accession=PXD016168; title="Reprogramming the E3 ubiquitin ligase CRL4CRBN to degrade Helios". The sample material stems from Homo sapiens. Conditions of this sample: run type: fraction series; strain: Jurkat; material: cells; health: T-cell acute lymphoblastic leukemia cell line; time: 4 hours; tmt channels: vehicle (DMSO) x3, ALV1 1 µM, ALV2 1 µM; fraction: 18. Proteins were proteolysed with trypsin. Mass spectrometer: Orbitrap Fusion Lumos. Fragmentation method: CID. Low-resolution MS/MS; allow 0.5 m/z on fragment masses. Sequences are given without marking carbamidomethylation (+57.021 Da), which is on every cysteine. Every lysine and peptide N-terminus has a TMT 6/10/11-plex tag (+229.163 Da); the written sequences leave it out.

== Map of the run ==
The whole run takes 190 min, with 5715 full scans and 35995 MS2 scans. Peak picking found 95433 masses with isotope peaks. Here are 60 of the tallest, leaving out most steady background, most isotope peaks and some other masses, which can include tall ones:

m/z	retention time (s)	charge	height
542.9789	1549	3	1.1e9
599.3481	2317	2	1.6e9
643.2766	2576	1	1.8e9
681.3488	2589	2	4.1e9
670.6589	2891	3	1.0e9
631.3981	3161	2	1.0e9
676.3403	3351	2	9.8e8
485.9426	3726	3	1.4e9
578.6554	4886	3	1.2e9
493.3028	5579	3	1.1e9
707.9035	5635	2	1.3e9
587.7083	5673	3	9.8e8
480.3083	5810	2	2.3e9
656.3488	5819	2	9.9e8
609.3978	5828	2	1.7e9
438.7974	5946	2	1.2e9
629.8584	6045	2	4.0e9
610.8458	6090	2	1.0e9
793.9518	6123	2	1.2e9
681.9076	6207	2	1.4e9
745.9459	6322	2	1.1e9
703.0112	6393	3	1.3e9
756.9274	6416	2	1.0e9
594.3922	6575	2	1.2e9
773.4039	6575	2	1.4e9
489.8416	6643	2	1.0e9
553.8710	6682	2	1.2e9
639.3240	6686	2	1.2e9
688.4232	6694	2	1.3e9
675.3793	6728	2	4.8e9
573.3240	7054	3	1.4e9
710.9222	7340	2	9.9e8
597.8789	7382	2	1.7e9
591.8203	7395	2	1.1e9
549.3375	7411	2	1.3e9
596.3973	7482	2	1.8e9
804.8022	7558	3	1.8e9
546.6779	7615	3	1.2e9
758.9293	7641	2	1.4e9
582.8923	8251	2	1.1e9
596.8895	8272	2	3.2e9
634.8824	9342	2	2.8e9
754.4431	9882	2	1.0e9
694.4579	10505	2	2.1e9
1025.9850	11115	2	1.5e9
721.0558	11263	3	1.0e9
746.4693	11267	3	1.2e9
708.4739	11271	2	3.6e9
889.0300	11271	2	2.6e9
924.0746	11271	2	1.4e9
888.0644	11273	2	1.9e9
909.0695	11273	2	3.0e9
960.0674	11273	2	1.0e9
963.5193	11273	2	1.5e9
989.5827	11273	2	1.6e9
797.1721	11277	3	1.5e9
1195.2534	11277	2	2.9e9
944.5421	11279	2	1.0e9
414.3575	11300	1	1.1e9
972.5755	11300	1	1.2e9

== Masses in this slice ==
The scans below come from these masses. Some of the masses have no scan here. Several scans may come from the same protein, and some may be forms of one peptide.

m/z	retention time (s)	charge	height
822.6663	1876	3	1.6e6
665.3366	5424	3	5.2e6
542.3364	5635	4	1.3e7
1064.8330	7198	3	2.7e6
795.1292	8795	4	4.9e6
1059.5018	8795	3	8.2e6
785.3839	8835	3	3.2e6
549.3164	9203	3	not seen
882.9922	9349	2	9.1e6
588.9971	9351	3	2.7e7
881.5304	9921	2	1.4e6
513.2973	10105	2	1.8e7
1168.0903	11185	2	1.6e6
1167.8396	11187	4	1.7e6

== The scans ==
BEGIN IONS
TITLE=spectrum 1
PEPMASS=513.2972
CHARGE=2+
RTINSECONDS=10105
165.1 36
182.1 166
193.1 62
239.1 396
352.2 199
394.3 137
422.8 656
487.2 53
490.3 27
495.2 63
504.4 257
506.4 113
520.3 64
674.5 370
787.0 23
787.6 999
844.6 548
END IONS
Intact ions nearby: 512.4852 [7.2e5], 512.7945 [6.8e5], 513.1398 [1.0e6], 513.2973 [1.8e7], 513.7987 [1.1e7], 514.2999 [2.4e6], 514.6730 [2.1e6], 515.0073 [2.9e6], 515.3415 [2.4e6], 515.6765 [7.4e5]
What each peak is: 165.1 -> y1-NH3+, 182.1 -> y1+, 239.1 -> y2+, 352.2 -> y3+, 504.4 -> precursor-H2O++, 506.4 -> b2+, 520.3 -> y5+, 674.5 -> b4+, 787.6 -> b5+, 844.6 -> b6+
Candidate: YLPALGY
Confidence: almost certain, 99%

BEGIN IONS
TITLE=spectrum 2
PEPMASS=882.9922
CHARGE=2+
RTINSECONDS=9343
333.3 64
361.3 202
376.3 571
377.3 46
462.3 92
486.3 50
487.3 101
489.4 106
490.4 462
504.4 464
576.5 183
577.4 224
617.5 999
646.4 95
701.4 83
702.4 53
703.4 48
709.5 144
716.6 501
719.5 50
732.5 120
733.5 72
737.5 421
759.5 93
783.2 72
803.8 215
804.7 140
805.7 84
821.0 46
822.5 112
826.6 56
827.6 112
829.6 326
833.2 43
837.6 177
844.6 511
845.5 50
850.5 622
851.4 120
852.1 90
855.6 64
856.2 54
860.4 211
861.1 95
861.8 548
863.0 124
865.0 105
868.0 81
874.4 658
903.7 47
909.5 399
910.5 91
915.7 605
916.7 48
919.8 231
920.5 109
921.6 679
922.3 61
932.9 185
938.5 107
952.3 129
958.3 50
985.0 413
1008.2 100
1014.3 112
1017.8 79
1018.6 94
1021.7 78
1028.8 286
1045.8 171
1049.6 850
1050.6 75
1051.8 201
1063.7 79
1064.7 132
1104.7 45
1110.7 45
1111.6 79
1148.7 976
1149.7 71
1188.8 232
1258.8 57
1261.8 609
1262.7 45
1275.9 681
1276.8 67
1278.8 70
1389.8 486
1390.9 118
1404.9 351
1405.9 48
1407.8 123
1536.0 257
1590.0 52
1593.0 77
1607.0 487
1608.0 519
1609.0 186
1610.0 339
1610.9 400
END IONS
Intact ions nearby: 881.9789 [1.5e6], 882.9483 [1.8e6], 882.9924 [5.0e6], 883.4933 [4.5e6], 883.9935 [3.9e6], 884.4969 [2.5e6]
What each peak is: 333.3 -> a1+, 361.3 -> b1+, 376.3 -> y1+, 377.3 -> y1+ iso1, 462.3 -> a2+, 486.3 -> y2-H2O+, 487.3 -> y2-NH3+, 490.4 -> b2+, 504.4 -> y2+, 577.4 -> b3+, 617.5 -> y3+, 709.5 -> a4+, 716.6 -> y4+, 719.5 -> b4-H2O+, 737.5 -> b4+, 822.5 -> a5+, 826.6 -> y5-H2O+, 827.6 -> y5-NH3+, 844.6 -> y5+, 845.5 -> y5+ iso1, 850.5 -> b5+, 851.4 -> b5+ iso1, 874.4 -> precursor-H2O++, 903.7 -> b6-H2O+, 915.7 -> y6+, 916.7 -> y6+ iso1, 921.6 -> b6+, 1028.8 -> y7+, 1049.6 -> b7+, 1050.6 -> b7+ iso1, 1148.7 -> b8+, 1149.7 -> b8+ iso1, 1188.8 -> y8+, 1258.8 -> y9-NH3+, 1261.8 -> b9+, 1262.7 -> b9+ iso1, 1275.9 -> y9+, 1276.8 -> y9+ iso1, 1389.8 -> b10+, 1390.9 -> b10+ iso1, 1404.9 -> y10+, 1405.9 -> y10+ iso1
Candidate: MESCLAQVLQK
Confidence: almost certain, 99%

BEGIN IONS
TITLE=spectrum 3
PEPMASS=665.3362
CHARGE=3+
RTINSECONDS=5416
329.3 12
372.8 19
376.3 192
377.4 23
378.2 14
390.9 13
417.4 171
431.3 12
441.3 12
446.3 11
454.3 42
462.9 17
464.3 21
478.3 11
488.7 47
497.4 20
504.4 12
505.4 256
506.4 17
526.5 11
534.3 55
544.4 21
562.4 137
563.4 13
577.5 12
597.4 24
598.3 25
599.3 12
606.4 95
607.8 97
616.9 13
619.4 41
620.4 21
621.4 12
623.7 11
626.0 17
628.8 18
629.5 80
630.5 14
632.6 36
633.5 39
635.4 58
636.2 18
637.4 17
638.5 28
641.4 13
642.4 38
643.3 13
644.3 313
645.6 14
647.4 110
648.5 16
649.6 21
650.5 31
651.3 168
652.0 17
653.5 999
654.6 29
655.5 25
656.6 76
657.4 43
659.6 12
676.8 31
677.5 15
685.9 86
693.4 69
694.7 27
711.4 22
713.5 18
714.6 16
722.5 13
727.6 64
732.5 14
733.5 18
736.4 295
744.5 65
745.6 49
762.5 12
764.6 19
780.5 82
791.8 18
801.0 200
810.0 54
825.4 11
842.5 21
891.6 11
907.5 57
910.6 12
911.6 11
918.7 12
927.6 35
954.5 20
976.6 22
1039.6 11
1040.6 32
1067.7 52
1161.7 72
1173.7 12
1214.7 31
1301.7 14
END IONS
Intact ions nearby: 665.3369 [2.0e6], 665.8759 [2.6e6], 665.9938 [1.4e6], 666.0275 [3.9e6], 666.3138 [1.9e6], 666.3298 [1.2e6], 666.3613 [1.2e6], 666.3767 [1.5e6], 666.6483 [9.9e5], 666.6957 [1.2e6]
What each peak is: 376.3 -> y1+, 377.4 -> y1+ iso1, 454.3 -> b6++, 464.3 -> y6++, 505.4 -> y2+, 506.4 -> y2+ iso1, 534.3 -> b7++, 544.4 -> y7++, 606.4 -> y3+, 607.8 -> b8++, 642.4 -> b9-H2O++, 651.3 -> b9++, 685.9 -> b10-H2O++, 693.4 -> y4+, 736.4 -> b11-H2O++, 744.5 -> b5+, 780.5 -> y5+, 801.0 -> b12-H2O++, 810.0 -> b12++, 907.5 -> b6+, 927.6 -> y6+, 1067.7 -> b7+, 1214.7 -> b8+
Candidate: ALDTNYCFSSTEK
Confidence: almost certain, 99%

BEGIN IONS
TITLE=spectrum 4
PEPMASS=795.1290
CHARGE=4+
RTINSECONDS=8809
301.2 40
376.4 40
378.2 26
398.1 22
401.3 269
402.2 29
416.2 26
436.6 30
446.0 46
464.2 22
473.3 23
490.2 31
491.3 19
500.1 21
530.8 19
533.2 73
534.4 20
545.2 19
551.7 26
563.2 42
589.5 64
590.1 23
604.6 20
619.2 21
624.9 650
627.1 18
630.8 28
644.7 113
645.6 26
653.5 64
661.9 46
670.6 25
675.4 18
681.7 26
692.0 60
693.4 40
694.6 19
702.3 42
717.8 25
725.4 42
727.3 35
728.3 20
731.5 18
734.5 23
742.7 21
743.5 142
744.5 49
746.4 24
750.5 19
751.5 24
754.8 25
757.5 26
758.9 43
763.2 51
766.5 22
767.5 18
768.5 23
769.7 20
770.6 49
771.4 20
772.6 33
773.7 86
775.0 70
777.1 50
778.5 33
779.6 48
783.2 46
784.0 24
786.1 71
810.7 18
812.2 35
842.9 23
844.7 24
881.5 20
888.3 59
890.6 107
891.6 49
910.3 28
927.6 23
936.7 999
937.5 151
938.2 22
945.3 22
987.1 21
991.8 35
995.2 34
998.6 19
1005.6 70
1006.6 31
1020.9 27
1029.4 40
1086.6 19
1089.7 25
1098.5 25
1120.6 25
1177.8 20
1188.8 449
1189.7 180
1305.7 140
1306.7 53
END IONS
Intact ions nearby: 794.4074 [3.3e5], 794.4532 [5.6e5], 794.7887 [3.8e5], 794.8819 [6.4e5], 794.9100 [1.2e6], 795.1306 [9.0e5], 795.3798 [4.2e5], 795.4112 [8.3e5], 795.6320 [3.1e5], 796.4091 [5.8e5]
What each peak is: 376.4 -> y1+, 533.2 -> b3+, 534.4 -> b3+ iso1, 624.9 -> y14+++, 743.5 -> b5+, 744.5 -> b5+ iso1, 890.6 -> b6+, 891.6 -> b6+ iso1, 936.7 -> y14++, 1005.6 -> b7+, 1006.6 -> b7+ iso1, 1120.6 -> b8+, 1305.7 -> b10+, 1306.7 -> b10+ iso1
Candidate: ESSPLFDDGQPWGEETEDGIMHNK picked at isotope +1
Confidence: almost certain, 98%

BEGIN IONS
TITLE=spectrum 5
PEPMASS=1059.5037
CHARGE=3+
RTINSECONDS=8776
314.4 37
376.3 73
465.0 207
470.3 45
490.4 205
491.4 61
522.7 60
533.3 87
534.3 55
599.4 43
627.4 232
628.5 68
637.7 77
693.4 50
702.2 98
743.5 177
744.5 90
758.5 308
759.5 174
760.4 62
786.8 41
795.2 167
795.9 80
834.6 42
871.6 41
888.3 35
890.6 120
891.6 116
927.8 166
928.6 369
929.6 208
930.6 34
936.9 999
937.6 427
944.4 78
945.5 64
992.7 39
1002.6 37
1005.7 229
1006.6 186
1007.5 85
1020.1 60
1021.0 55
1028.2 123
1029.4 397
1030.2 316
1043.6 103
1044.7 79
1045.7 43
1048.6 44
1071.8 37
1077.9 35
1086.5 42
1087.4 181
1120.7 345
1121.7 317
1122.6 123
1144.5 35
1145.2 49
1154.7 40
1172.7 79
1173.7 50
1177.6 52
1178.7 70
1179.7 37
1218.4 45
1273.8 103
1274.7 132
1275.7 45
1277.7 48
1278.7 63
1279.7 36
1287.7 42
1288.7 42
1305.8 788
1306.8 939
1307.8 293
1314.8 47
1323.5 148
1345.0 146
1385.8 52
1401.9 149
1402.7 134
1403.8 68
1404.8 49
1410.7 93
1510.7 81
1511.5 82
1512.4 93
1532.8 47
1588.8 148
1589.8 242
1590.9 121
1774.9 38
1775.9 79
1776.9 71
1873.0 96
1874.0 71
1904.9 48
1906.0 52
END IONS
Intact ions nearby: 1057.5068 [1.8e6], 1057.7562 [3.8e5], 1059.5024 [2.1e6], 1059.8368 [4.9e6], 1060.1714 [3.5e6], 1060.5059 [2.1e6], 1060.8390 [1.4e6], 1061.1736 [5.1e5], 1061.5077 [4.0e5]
What each peak is: 314.4 -> y3++, 376.3 -> y1+, 465.0 -> y6++, 490.4 -> y2+, 491.4 -> y2+ iso1, 533.3 -> b3+, 627.4 -> y3+, 628.5 -> y3+ iso1, 702.2 -> y10++ or b11++, 743.5 -> b5+, 744.5 -> b5+ iso1, 758.5 -> y4+, 759.5 -> y4+ iso1, 795.2 -> y12++ or b12++, 871.6 -> y5+, 890.6 -> b6+, 928.6 -> y6+, 929.6 -> y6+ iso1, 936.9 -> y14++, 1005.7 -> b7+, 1006.6 -> b7+ iso1, 1020.1 -> y16-H2O++, 1029.4 -> y16++, 1043.6 -> y7+, 1044.7 -> y7+ iso1, 1120.7 -> b8+, 1154.7 -> y8-H2O+, 1172.7 -> y8+, 1173.7 -> y8+ iso1, 1177.6 -> b9+, 1273.8 -> y9+, 1287.7 -> b10-H2O+, 1288.7 -> b10-NH3+, 1305.8 -> b10+, 1402.7 -> y10+ or b11+, 1588.8 -> y12+ or b12+
Candidate: ESSPLFDDGQPWGEETEDGIMHNK
Confidence: almost certain, 99%

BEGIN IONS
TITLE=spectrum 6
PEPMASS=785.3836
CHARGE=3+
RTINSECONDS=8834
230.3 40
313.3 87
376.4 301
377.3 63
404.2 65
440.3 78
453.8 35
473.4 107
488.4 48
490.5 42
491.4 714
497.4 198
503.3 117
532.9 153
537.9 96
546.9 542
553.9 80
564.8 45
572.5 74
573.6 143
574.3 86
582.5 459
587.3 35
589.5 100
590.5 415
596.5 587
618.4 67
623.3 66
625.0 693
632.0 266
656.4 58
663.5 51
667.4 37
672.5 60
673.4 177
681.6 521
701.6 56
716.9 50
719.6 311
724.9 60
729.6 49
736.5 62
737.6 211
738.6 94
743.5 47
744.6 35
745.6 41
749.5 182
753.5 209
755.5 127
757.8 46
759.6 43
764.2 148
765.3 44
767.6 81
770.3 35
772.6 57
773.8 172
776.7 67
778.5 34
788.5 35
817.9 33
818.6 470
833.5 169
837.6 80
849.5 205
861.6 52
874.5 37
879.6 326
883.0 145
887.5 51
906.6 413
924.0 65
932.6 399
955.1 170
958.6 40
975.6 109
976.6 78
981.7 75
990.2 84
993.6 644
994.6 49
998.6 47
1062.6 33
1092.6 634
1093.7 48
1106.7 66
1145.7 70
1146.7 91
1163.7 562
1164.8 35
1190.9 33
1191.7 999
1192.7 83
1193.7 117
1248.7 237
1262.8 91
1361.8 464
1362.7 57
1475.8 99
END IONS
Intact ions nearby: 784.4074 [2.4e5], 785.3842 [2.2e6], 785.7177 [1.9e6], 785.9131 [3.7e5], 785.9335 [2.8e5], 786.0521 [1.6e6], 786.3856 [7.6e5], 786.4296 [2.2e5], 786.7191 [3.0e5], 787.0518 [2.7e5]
What each peak is: 376.4 -> y1+, 377.3 -> y1+ iso1, 473.4 -> y2-H2O+, 491.4 -> y2+, 497.4 -> y6++, 503.3 -> b2+, 546.9 -> b7++, 553.9 -> y7++, 572.5 -> y3-H2O+, 582.5 -> y8++, 587.3 -> b8-H2O++, 590.5 -> y3+, 596.5 -> b8++, 625.0 -> b9++, 632.0 -> y9++, 663.5 -> b3+, 672.5 -> b10-H2O++, 681.6 -> b10++, 701.6 -> y4-H2O+, 719.6 -> y4+, 753.5 -> y11++, 778.5 -> b4+, 818.6 -> b12++, 837.6 -> y13-H2O++, 849.5 -> b5+, 861.6 -> y5-H2O+, 879.6 -> y5+, 883.0 -> b13++, 906.6 -> b6+, 932.6 -> b14++, 975.6 -> y6-H2O+, 990.2 -> b15++, 993.6 -> y6+, 994.6 -> y6+ iso1, 1092.6 -> b7+, 1093.7 -> b7+ iso1, 1106.7 -> y7+, 1145.7 -> y8-H2O+, 1146.7 -> y8-NH3+, 1163.7 -> y8+, 1164.8 -> y8+ iso1, 1191.7 -> b8+, 1192.7 -> b8+ iso1, 1248.7 -> b9+, 1262.8 -> y9+, 1361.8 -> b10+, 1362.7 -> b10+ iso1, 1475.8 -> b11+
Candidate: CLCDAGWVGINCEVDK
Confidence: almost certain, 99%

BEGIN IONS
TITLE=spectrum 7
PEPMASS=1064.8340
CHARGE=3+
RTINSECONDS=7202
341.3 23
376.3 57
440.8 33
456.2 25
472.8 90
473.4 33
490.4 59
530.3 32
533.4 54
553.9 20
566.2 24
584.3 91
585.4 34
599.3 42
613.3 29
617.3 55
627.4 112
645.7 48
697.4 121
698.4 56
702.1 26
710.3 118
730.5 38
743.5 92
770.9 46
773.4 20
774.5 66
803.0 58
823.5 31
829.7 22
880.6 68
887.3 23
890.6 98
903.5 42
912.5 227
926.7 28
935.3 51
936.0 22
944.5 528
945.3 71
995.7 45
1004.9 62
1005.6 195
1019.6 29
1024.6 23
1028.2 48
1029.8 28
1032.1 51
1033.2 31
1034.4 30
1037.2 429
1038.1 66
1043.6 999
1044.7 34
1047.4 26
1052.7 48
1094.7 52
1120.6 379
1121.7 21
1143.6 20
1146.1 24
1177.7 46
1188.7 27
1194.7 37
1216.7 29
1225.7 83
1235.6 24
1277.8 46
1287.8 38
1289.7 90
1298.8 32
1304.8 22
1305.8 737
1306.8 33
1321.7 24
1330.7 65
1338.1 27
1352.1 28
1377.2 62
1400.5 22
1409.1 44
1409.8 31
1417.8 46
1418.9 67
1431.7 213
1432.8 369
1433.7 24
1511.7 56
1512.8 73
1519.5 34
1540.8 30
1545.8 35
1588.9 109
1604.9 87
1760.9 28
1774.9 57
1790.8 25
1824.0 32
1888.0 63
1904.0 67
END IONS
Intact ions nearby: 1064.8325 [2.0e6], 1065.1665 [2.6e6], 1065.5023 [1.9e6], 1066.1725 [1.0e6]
Compared with scan 5, the neutral mass is about 15.99 Da heavier. Recurring here: that scan's b6+, b7+, b8+, b9+, b10+, y1+, y2+ and y3+. Moved by the same mass, divided by the ion's charge: that scan's y4+ to 774.5, y6++ to 472.8, y8+ to 1188.7, y9+ to 1289.7, y16++ to 1037.2.
What each peak is: 376.3 -> y1+, 472.8 -> y6++, 490.4 -> y2+, 533.4 -> b3+, 627.4 -> y3+, 710.3 -> y10++, 743.5 -> b5+, 774.5 -> y4+, 803.0 -> y12++, 823.5 -> b13++, 890.6 -> b6+, 944.5 -> y14++ or y6+, 1005.6 -> b7+, 1037.2 -> y16++, 1094.7 -> y17++, 1120.6 -> b8+, 1121.7 -> b8+ iso1, 1177.7 -> b9+, 1188.7 -> y8+, 1225.7 -> y19++, 1287.8 -> b10-H2O+, 1289.7 -> y9+, 1305.8 -> b10+, 1306.8 -> b10+ iso1, 1330.7 -> y21++, 1417.8 -> y23++, 1418.9 -> y10+, 1588.9 -> b12+, 1604.9 -> y12+, 1774.9 -> b14+, 1790.8 -> y13+, 1888.0 -> y14+, 1904.0 -> b15+
Candidate: ESSPLFDDGQPWGEETEDGIM(ox)HNK
Confidence: almost certain, 99%

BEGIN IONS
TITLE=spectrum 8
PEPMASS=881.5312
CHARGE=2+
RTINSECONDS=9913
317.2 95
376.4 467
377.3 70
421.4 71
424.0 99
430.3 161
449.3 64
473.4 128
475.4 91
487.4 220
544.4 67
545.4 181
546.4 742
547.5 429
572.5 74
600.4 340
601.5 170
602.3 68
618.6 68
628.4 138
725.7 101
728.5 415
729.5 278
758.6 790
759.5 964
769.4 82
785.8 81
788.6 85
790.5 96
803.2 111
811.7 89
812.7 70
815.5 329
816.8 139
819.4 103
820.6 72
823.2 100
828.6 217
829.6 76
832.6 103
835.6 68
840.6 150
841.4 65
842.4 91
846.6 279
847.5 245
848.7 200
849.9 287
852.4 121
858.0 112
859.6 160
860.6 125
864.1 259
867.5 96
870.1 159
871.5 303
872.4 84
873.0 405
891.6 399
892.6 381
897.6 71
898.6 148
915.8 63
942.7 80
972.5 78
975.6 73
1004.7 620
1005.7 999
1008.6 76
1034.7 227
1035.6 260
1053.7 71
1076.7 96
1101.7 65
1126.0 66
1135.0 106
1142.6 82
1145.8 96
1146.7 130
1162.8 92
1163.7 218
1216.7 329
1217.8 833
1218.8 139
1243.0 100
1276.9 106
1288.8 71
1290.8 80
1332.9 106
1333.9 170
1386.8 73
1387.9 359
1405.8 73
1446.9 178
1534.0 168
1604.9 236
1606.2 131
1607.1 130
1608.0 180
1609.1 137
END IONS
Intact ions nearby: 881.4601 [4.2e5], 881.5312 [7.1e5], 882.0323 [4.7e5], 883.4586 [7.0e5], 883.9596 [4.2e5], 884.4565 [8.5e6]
What each peak is: 317.2 -> b1+, 376.4 -> y1+, 377.3 -> y1+ iso1, 430.3 -> b2+, 475.4 -> y2+, 487.4 -> b3+, 546.4 -> y3+, 572.5 -> a4+, 600.4 -> b4+, 601.5 -> b4+ iso1, 728.5 -> b5+, 758.6 -> y5+, 871.5 -> y6+, 872.4 -> y6+ iso1, 873.0 -> precursor-H2O++, 891.6 -> b6+, 1004.7 -> b7+, 1034.7 -> y7+, 1101.7 -> b8+, 1162.8 -> y8+, 1216.7 -> b9+, 1332.9 -> y10+, 1386.8 -> b11+
Candidate: SLGLQYLPDAVK
Confidence: almost certain, 99%

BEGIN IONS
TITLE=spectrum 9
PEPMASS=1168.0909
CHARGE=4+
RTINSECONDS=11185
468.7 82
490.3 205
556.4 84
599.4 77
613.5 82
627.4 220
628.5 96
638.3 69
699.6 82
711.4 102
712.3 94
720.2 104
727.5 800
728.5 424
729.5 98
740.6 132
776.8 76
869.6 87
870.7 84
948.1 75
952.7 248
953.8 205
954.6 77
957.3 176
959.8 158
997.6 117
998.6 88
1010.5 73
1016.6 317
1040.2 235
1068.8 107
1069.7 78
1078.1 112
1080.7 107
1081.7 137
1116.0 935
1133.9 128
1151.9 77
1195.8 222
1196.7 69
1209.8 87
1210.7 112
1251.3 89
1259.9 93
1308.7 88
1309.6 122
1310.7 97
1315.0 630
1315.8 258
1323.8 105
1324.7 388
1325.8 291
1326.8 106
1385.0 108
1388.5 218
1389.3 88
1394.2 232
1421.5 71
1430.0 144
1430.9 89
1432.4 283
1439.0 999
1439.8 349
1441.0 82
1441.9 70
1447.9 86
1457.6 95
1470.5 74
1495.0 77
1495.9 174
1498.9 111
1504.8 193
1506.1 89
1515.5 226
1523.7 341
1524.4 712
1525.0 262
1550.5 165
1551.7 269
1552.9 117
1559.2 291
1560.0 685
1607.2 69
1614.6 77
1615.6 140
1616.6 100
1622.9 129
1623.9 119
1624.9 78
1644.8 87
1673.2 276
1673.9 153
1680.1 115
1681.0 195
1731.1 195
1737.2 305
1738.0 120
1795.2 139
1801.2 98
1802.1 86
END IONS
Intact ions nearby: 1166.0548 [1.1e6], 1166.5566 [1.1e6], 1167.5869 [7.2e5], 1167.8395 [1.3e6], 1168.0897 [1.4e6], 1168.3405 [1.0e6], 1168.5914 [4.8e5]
What each peak is: 490.3 -> y2+, 556.4 -> b3+, 599.4 -> y8++, 613.5 -> b4+, 627.4 -> y3+, 628.5 -> y3+ iso1, 727.5 -> b5+, 728.5 -> b5+ iso1, 740.6 -> y4+, 869.6 -> y5+, 952.7 -> b7+, 957.3 -> y13++, 959.8 -> y22+++, 1016.6 -> y24+++, 1040.2 -> y25+++, 1080.7 -> b8+, 1116.0 -> y28+++, 1195.8 -> y18++, 1209.8 -> b9+, 1259.9 -> y19++, 1315.0 -> y33+++ or y20-H2O++, 1323.8 -> y20++, 1324.7 -> b10+, 1325.8 -> b10+ iso1, 1388.5 -> y21++, 1439.0 -> y22++, 1523.7 -> y24++, 1551.7 -> b13+, 1552.9 -> b13+ iso1, 1559.2 -> y25++, 1614.6 -> b28++, 1622.9 -> b14+, 1623.9 -> b14+ iso1, 1644.8 -> y27++, 1673.2 -> y28++, 1680.1 -> b29++ or b15+, 1795.2 -> y30++
Candidate: VLNGNPQQEDGGLAGITEQQSGAFDRWEMIQAQ(deam)ELHNK picked at isotope +1
Confidence: less likely, 25%
Not ruled out: VLNGNPQQEDGGLAGITEQQSGAFDRWEMIQ(deam)AQELHNK picked at isotope +1 (less likely, 20%); VLNGNPQQEDGGLAGITEQQSGAFDRWEMIQAQELHNK picked at isotope +2 (less likely, 15%); VLNGN(deam)PQQEDGGLAGITEQQSGAFDRWEMIQAQELHNK picked at isotope +1 (less likely, 10%)
Deamidation and a 13C precursor both add about 1 Da.

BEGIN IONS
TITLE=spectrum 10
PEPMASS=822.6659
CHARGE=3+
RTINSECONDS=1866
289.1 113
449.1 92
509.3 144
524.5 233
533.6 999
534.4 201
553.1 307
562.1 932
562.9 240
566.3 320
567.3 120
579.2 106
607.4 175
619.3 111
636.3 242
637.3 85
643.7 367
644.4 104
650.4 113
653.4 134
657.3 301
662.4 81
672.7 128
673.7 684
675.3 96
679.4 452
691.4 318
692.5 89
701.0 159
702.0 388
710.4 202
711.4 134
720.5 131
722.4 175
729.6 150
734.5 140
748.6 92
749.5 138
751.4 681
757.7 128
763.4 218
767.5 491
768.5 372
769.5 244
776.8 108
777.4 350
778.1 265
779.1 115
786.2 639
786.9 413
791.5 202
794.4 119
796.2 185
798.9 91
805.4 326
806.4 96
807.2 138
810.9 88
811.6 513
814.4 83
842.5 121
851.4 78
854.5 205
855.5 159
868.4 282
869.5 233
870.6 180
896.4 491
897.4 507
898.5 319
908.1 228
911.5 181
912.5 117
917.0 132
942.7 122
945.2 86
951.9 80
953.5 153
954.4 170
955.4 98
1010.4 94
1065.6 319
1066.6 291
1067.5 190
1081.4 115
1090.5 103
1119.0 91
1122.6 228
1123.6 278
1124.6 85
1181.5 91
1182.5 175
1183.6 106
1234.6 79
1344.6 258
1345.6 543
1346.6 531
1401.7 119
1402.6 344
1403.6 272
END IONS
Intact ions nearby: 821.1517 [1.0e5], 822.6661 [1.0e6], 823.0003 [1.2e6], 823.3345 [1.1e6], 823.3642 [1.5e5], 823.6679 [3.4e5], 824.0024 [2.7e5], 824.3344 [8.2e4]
What each peak is: nothing assigned
Candidate: no reliable match

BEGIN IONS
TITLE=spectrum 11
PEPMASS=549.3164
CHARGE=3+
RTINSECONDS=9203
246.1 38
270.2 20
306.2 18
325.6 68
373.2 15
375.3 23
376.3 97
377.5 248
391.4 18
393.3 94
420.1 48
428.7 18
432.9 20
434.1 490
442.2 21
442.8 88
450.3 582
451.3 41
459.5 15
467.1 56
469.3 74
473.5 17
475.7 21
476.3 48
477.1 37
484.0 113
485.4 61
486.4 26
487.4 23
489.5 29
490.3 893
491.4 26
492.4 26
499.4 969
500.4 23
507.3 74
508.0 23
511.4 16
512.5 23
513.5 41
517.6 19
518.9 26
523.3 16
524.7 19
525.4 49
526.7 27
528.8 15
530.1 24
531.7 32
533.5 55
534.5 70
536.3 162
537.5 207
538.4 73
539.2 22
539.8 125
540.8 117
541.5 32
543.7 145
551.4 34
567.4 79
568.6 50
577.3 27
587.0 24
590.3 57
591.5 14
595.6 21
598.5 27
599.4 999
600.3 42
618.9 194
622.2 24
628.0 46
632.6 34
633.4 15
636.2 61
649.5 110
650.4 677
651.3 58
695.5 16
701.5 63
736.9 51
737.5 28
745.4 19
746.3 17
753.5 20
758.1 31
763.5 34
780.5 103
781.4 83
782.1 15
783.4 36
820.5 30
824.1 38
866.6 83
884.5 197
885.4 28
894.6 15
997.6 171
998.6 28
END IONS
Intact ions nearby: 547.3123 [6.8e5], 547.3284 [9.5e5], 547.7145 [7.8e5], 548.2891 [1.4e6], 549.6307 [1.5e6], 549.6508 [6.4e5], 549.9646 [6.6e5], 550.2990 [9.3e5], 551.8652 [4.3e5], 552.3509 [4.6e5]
What each peak is: 376.3 -> y1+, 377.5 -> b4++, 434.1 -> b5++, 490.3 -> b6-H2O++, 499.4 -> b6++, 536.3 -> y2+, 543.7 -> precursor-H2O+++, 567.4 -> b3+, 649.5 -> y3+, 780.5 -> y4+, 866.6 -> b5+, 997.6 -> b6+, 998.6 -> b6+ iso1
Candidate: LSHWLMLCK
Confidence: highly likely, 95%

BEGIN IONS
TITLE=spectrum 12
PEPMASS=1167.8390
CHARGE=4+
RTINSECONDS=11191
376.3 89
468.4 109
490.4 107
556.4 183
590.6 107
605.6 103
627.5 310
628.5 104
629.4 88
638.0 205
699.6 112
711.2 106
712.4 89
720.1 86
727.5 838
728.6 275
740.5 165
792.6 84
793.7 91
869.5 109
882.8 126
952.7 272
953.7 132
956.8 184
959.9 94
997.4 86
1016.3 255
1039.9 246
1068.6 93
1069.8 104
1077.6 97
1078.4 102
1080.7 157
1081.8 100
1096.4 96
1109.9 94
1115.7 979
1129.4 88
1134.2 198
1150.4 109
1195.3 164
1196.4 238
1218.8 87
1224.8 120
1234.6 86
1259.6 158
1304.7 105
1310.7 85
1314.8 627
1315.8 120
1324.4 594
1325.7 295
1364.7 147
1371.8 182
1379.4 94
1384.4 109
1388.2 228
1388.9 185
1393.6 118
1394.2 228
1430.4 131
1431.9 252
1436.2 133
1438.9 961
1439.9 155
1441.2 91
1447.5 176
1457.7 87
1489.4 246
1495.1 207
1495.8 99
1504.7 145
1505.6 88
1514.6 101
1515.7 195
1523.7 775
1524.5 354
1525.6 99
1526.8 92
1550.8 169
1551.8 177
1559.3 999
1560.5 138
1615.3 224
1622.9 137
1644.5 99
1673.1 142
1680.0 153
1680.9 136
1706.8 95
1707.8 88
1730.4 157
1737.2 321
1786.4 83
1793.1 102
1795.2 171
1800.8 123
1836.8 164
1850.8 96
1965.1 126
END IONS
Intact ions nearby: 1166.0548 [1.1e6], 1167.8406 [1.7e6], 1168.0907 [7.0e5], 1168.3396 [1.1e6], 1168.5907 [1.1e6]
What each peak is: 376.3 -> y1+, 490.4 -> y2+, 556.4 -> b3+, 627.5 -> y3+, 628.5 -> y3+ iso1, 727.5 -> b5+, 728.6 -> b5+ iso1, 740.5 -> y4+, 869.5 -> y5+, 952.7 -> b7+, 953.7 -> b7+ iso1, 956.8 -> y13++, 959.9 -> y22+++, 1068.6 -> y7+, 1080.7 -> b8+, 1081.8 -> b8+ iso1, 1115.7 -> y28+++, 1195.3 -> y18++, 1314.8 -> y33+++ or y20-H2O++, 1379.4 -> b25++ or y21-H2O++, 1438.9 -> b12+ or y22++, 1523.7 -> y24++, 1551.8 -> b13+, 1559.3 -> y25++, 1622.9 -> b14+, 1644.5 -> y27++, 1673.1 -> y28++, 1680.0 -> b15+, 1680.9 -> b15+ iso1, 1730.4 -> y29++, 1737.2 -> b30++, 1793.1 -> b16+, 1795.2 -> y30++, 1836.8 -> b32++, 1965.1 -> b34++
Candidate: VLNGNPQQEDGGLAGITEQQ(deam)SGAFDRWEMIQAQELHNK
Confidence: about even, 55%
Not ruled out: VLNGNPQQEDGGLAGITEQ(deam)QSGAFDRWEMIQAQELHNK (less likely, 15%); VLNGNPQQEDGGLAGITEQQSGAFDRWEMIQ(deam)AQELHNK (less likely, 10%)
These differ only in where the modification sits.

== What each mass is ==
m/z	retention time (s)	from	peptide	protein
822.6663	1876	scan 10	unknown	-
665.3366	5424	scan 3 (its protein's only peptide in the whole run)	ALDTNYCFSSTEK	TGFB1 (rests on one peptide)
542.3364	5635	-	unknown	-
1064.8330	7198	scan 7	ESSPLFDDGQPWGEETEDGIM(ox)HNK	NDC80
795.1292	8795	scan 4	ESSPLFDDGQPWGEETEDGIMHNK picked at isotope +1	NDC80
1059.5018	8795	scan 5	ESSPLFDDGQPWGEETEDGIMHNK	NDC80
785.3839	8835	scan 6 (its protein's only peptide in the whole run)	CLCDAGWVGINCEVDK	NOTCH2 (rests on one peptide)
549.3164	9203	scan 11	LSHWLMLCK	HEATR5B
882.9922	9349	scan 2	MESCLAQVLQK	CLASP1
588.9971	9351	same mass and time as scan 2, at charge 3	MESCLAQVLQK	CLASP1
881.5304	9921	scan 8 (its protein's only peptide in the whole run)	SLGLQYLPDAVK	ASB8 (rests on one peptide)
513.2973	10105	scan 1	YLPALGY	YARS1
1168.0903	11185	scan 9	VLNGNPQQEDGGLAGITEQQSGAFDRWEMIQAQ(deam)ELHNK picked at isotope +1 (only a guess)	SYNE2, if the peptide is right
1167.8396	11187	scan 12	VLNGNPQQEDGGLAGITEQQ(deam)SGAFDRWEMIQAQELHNK (site uncertain)	SYNE2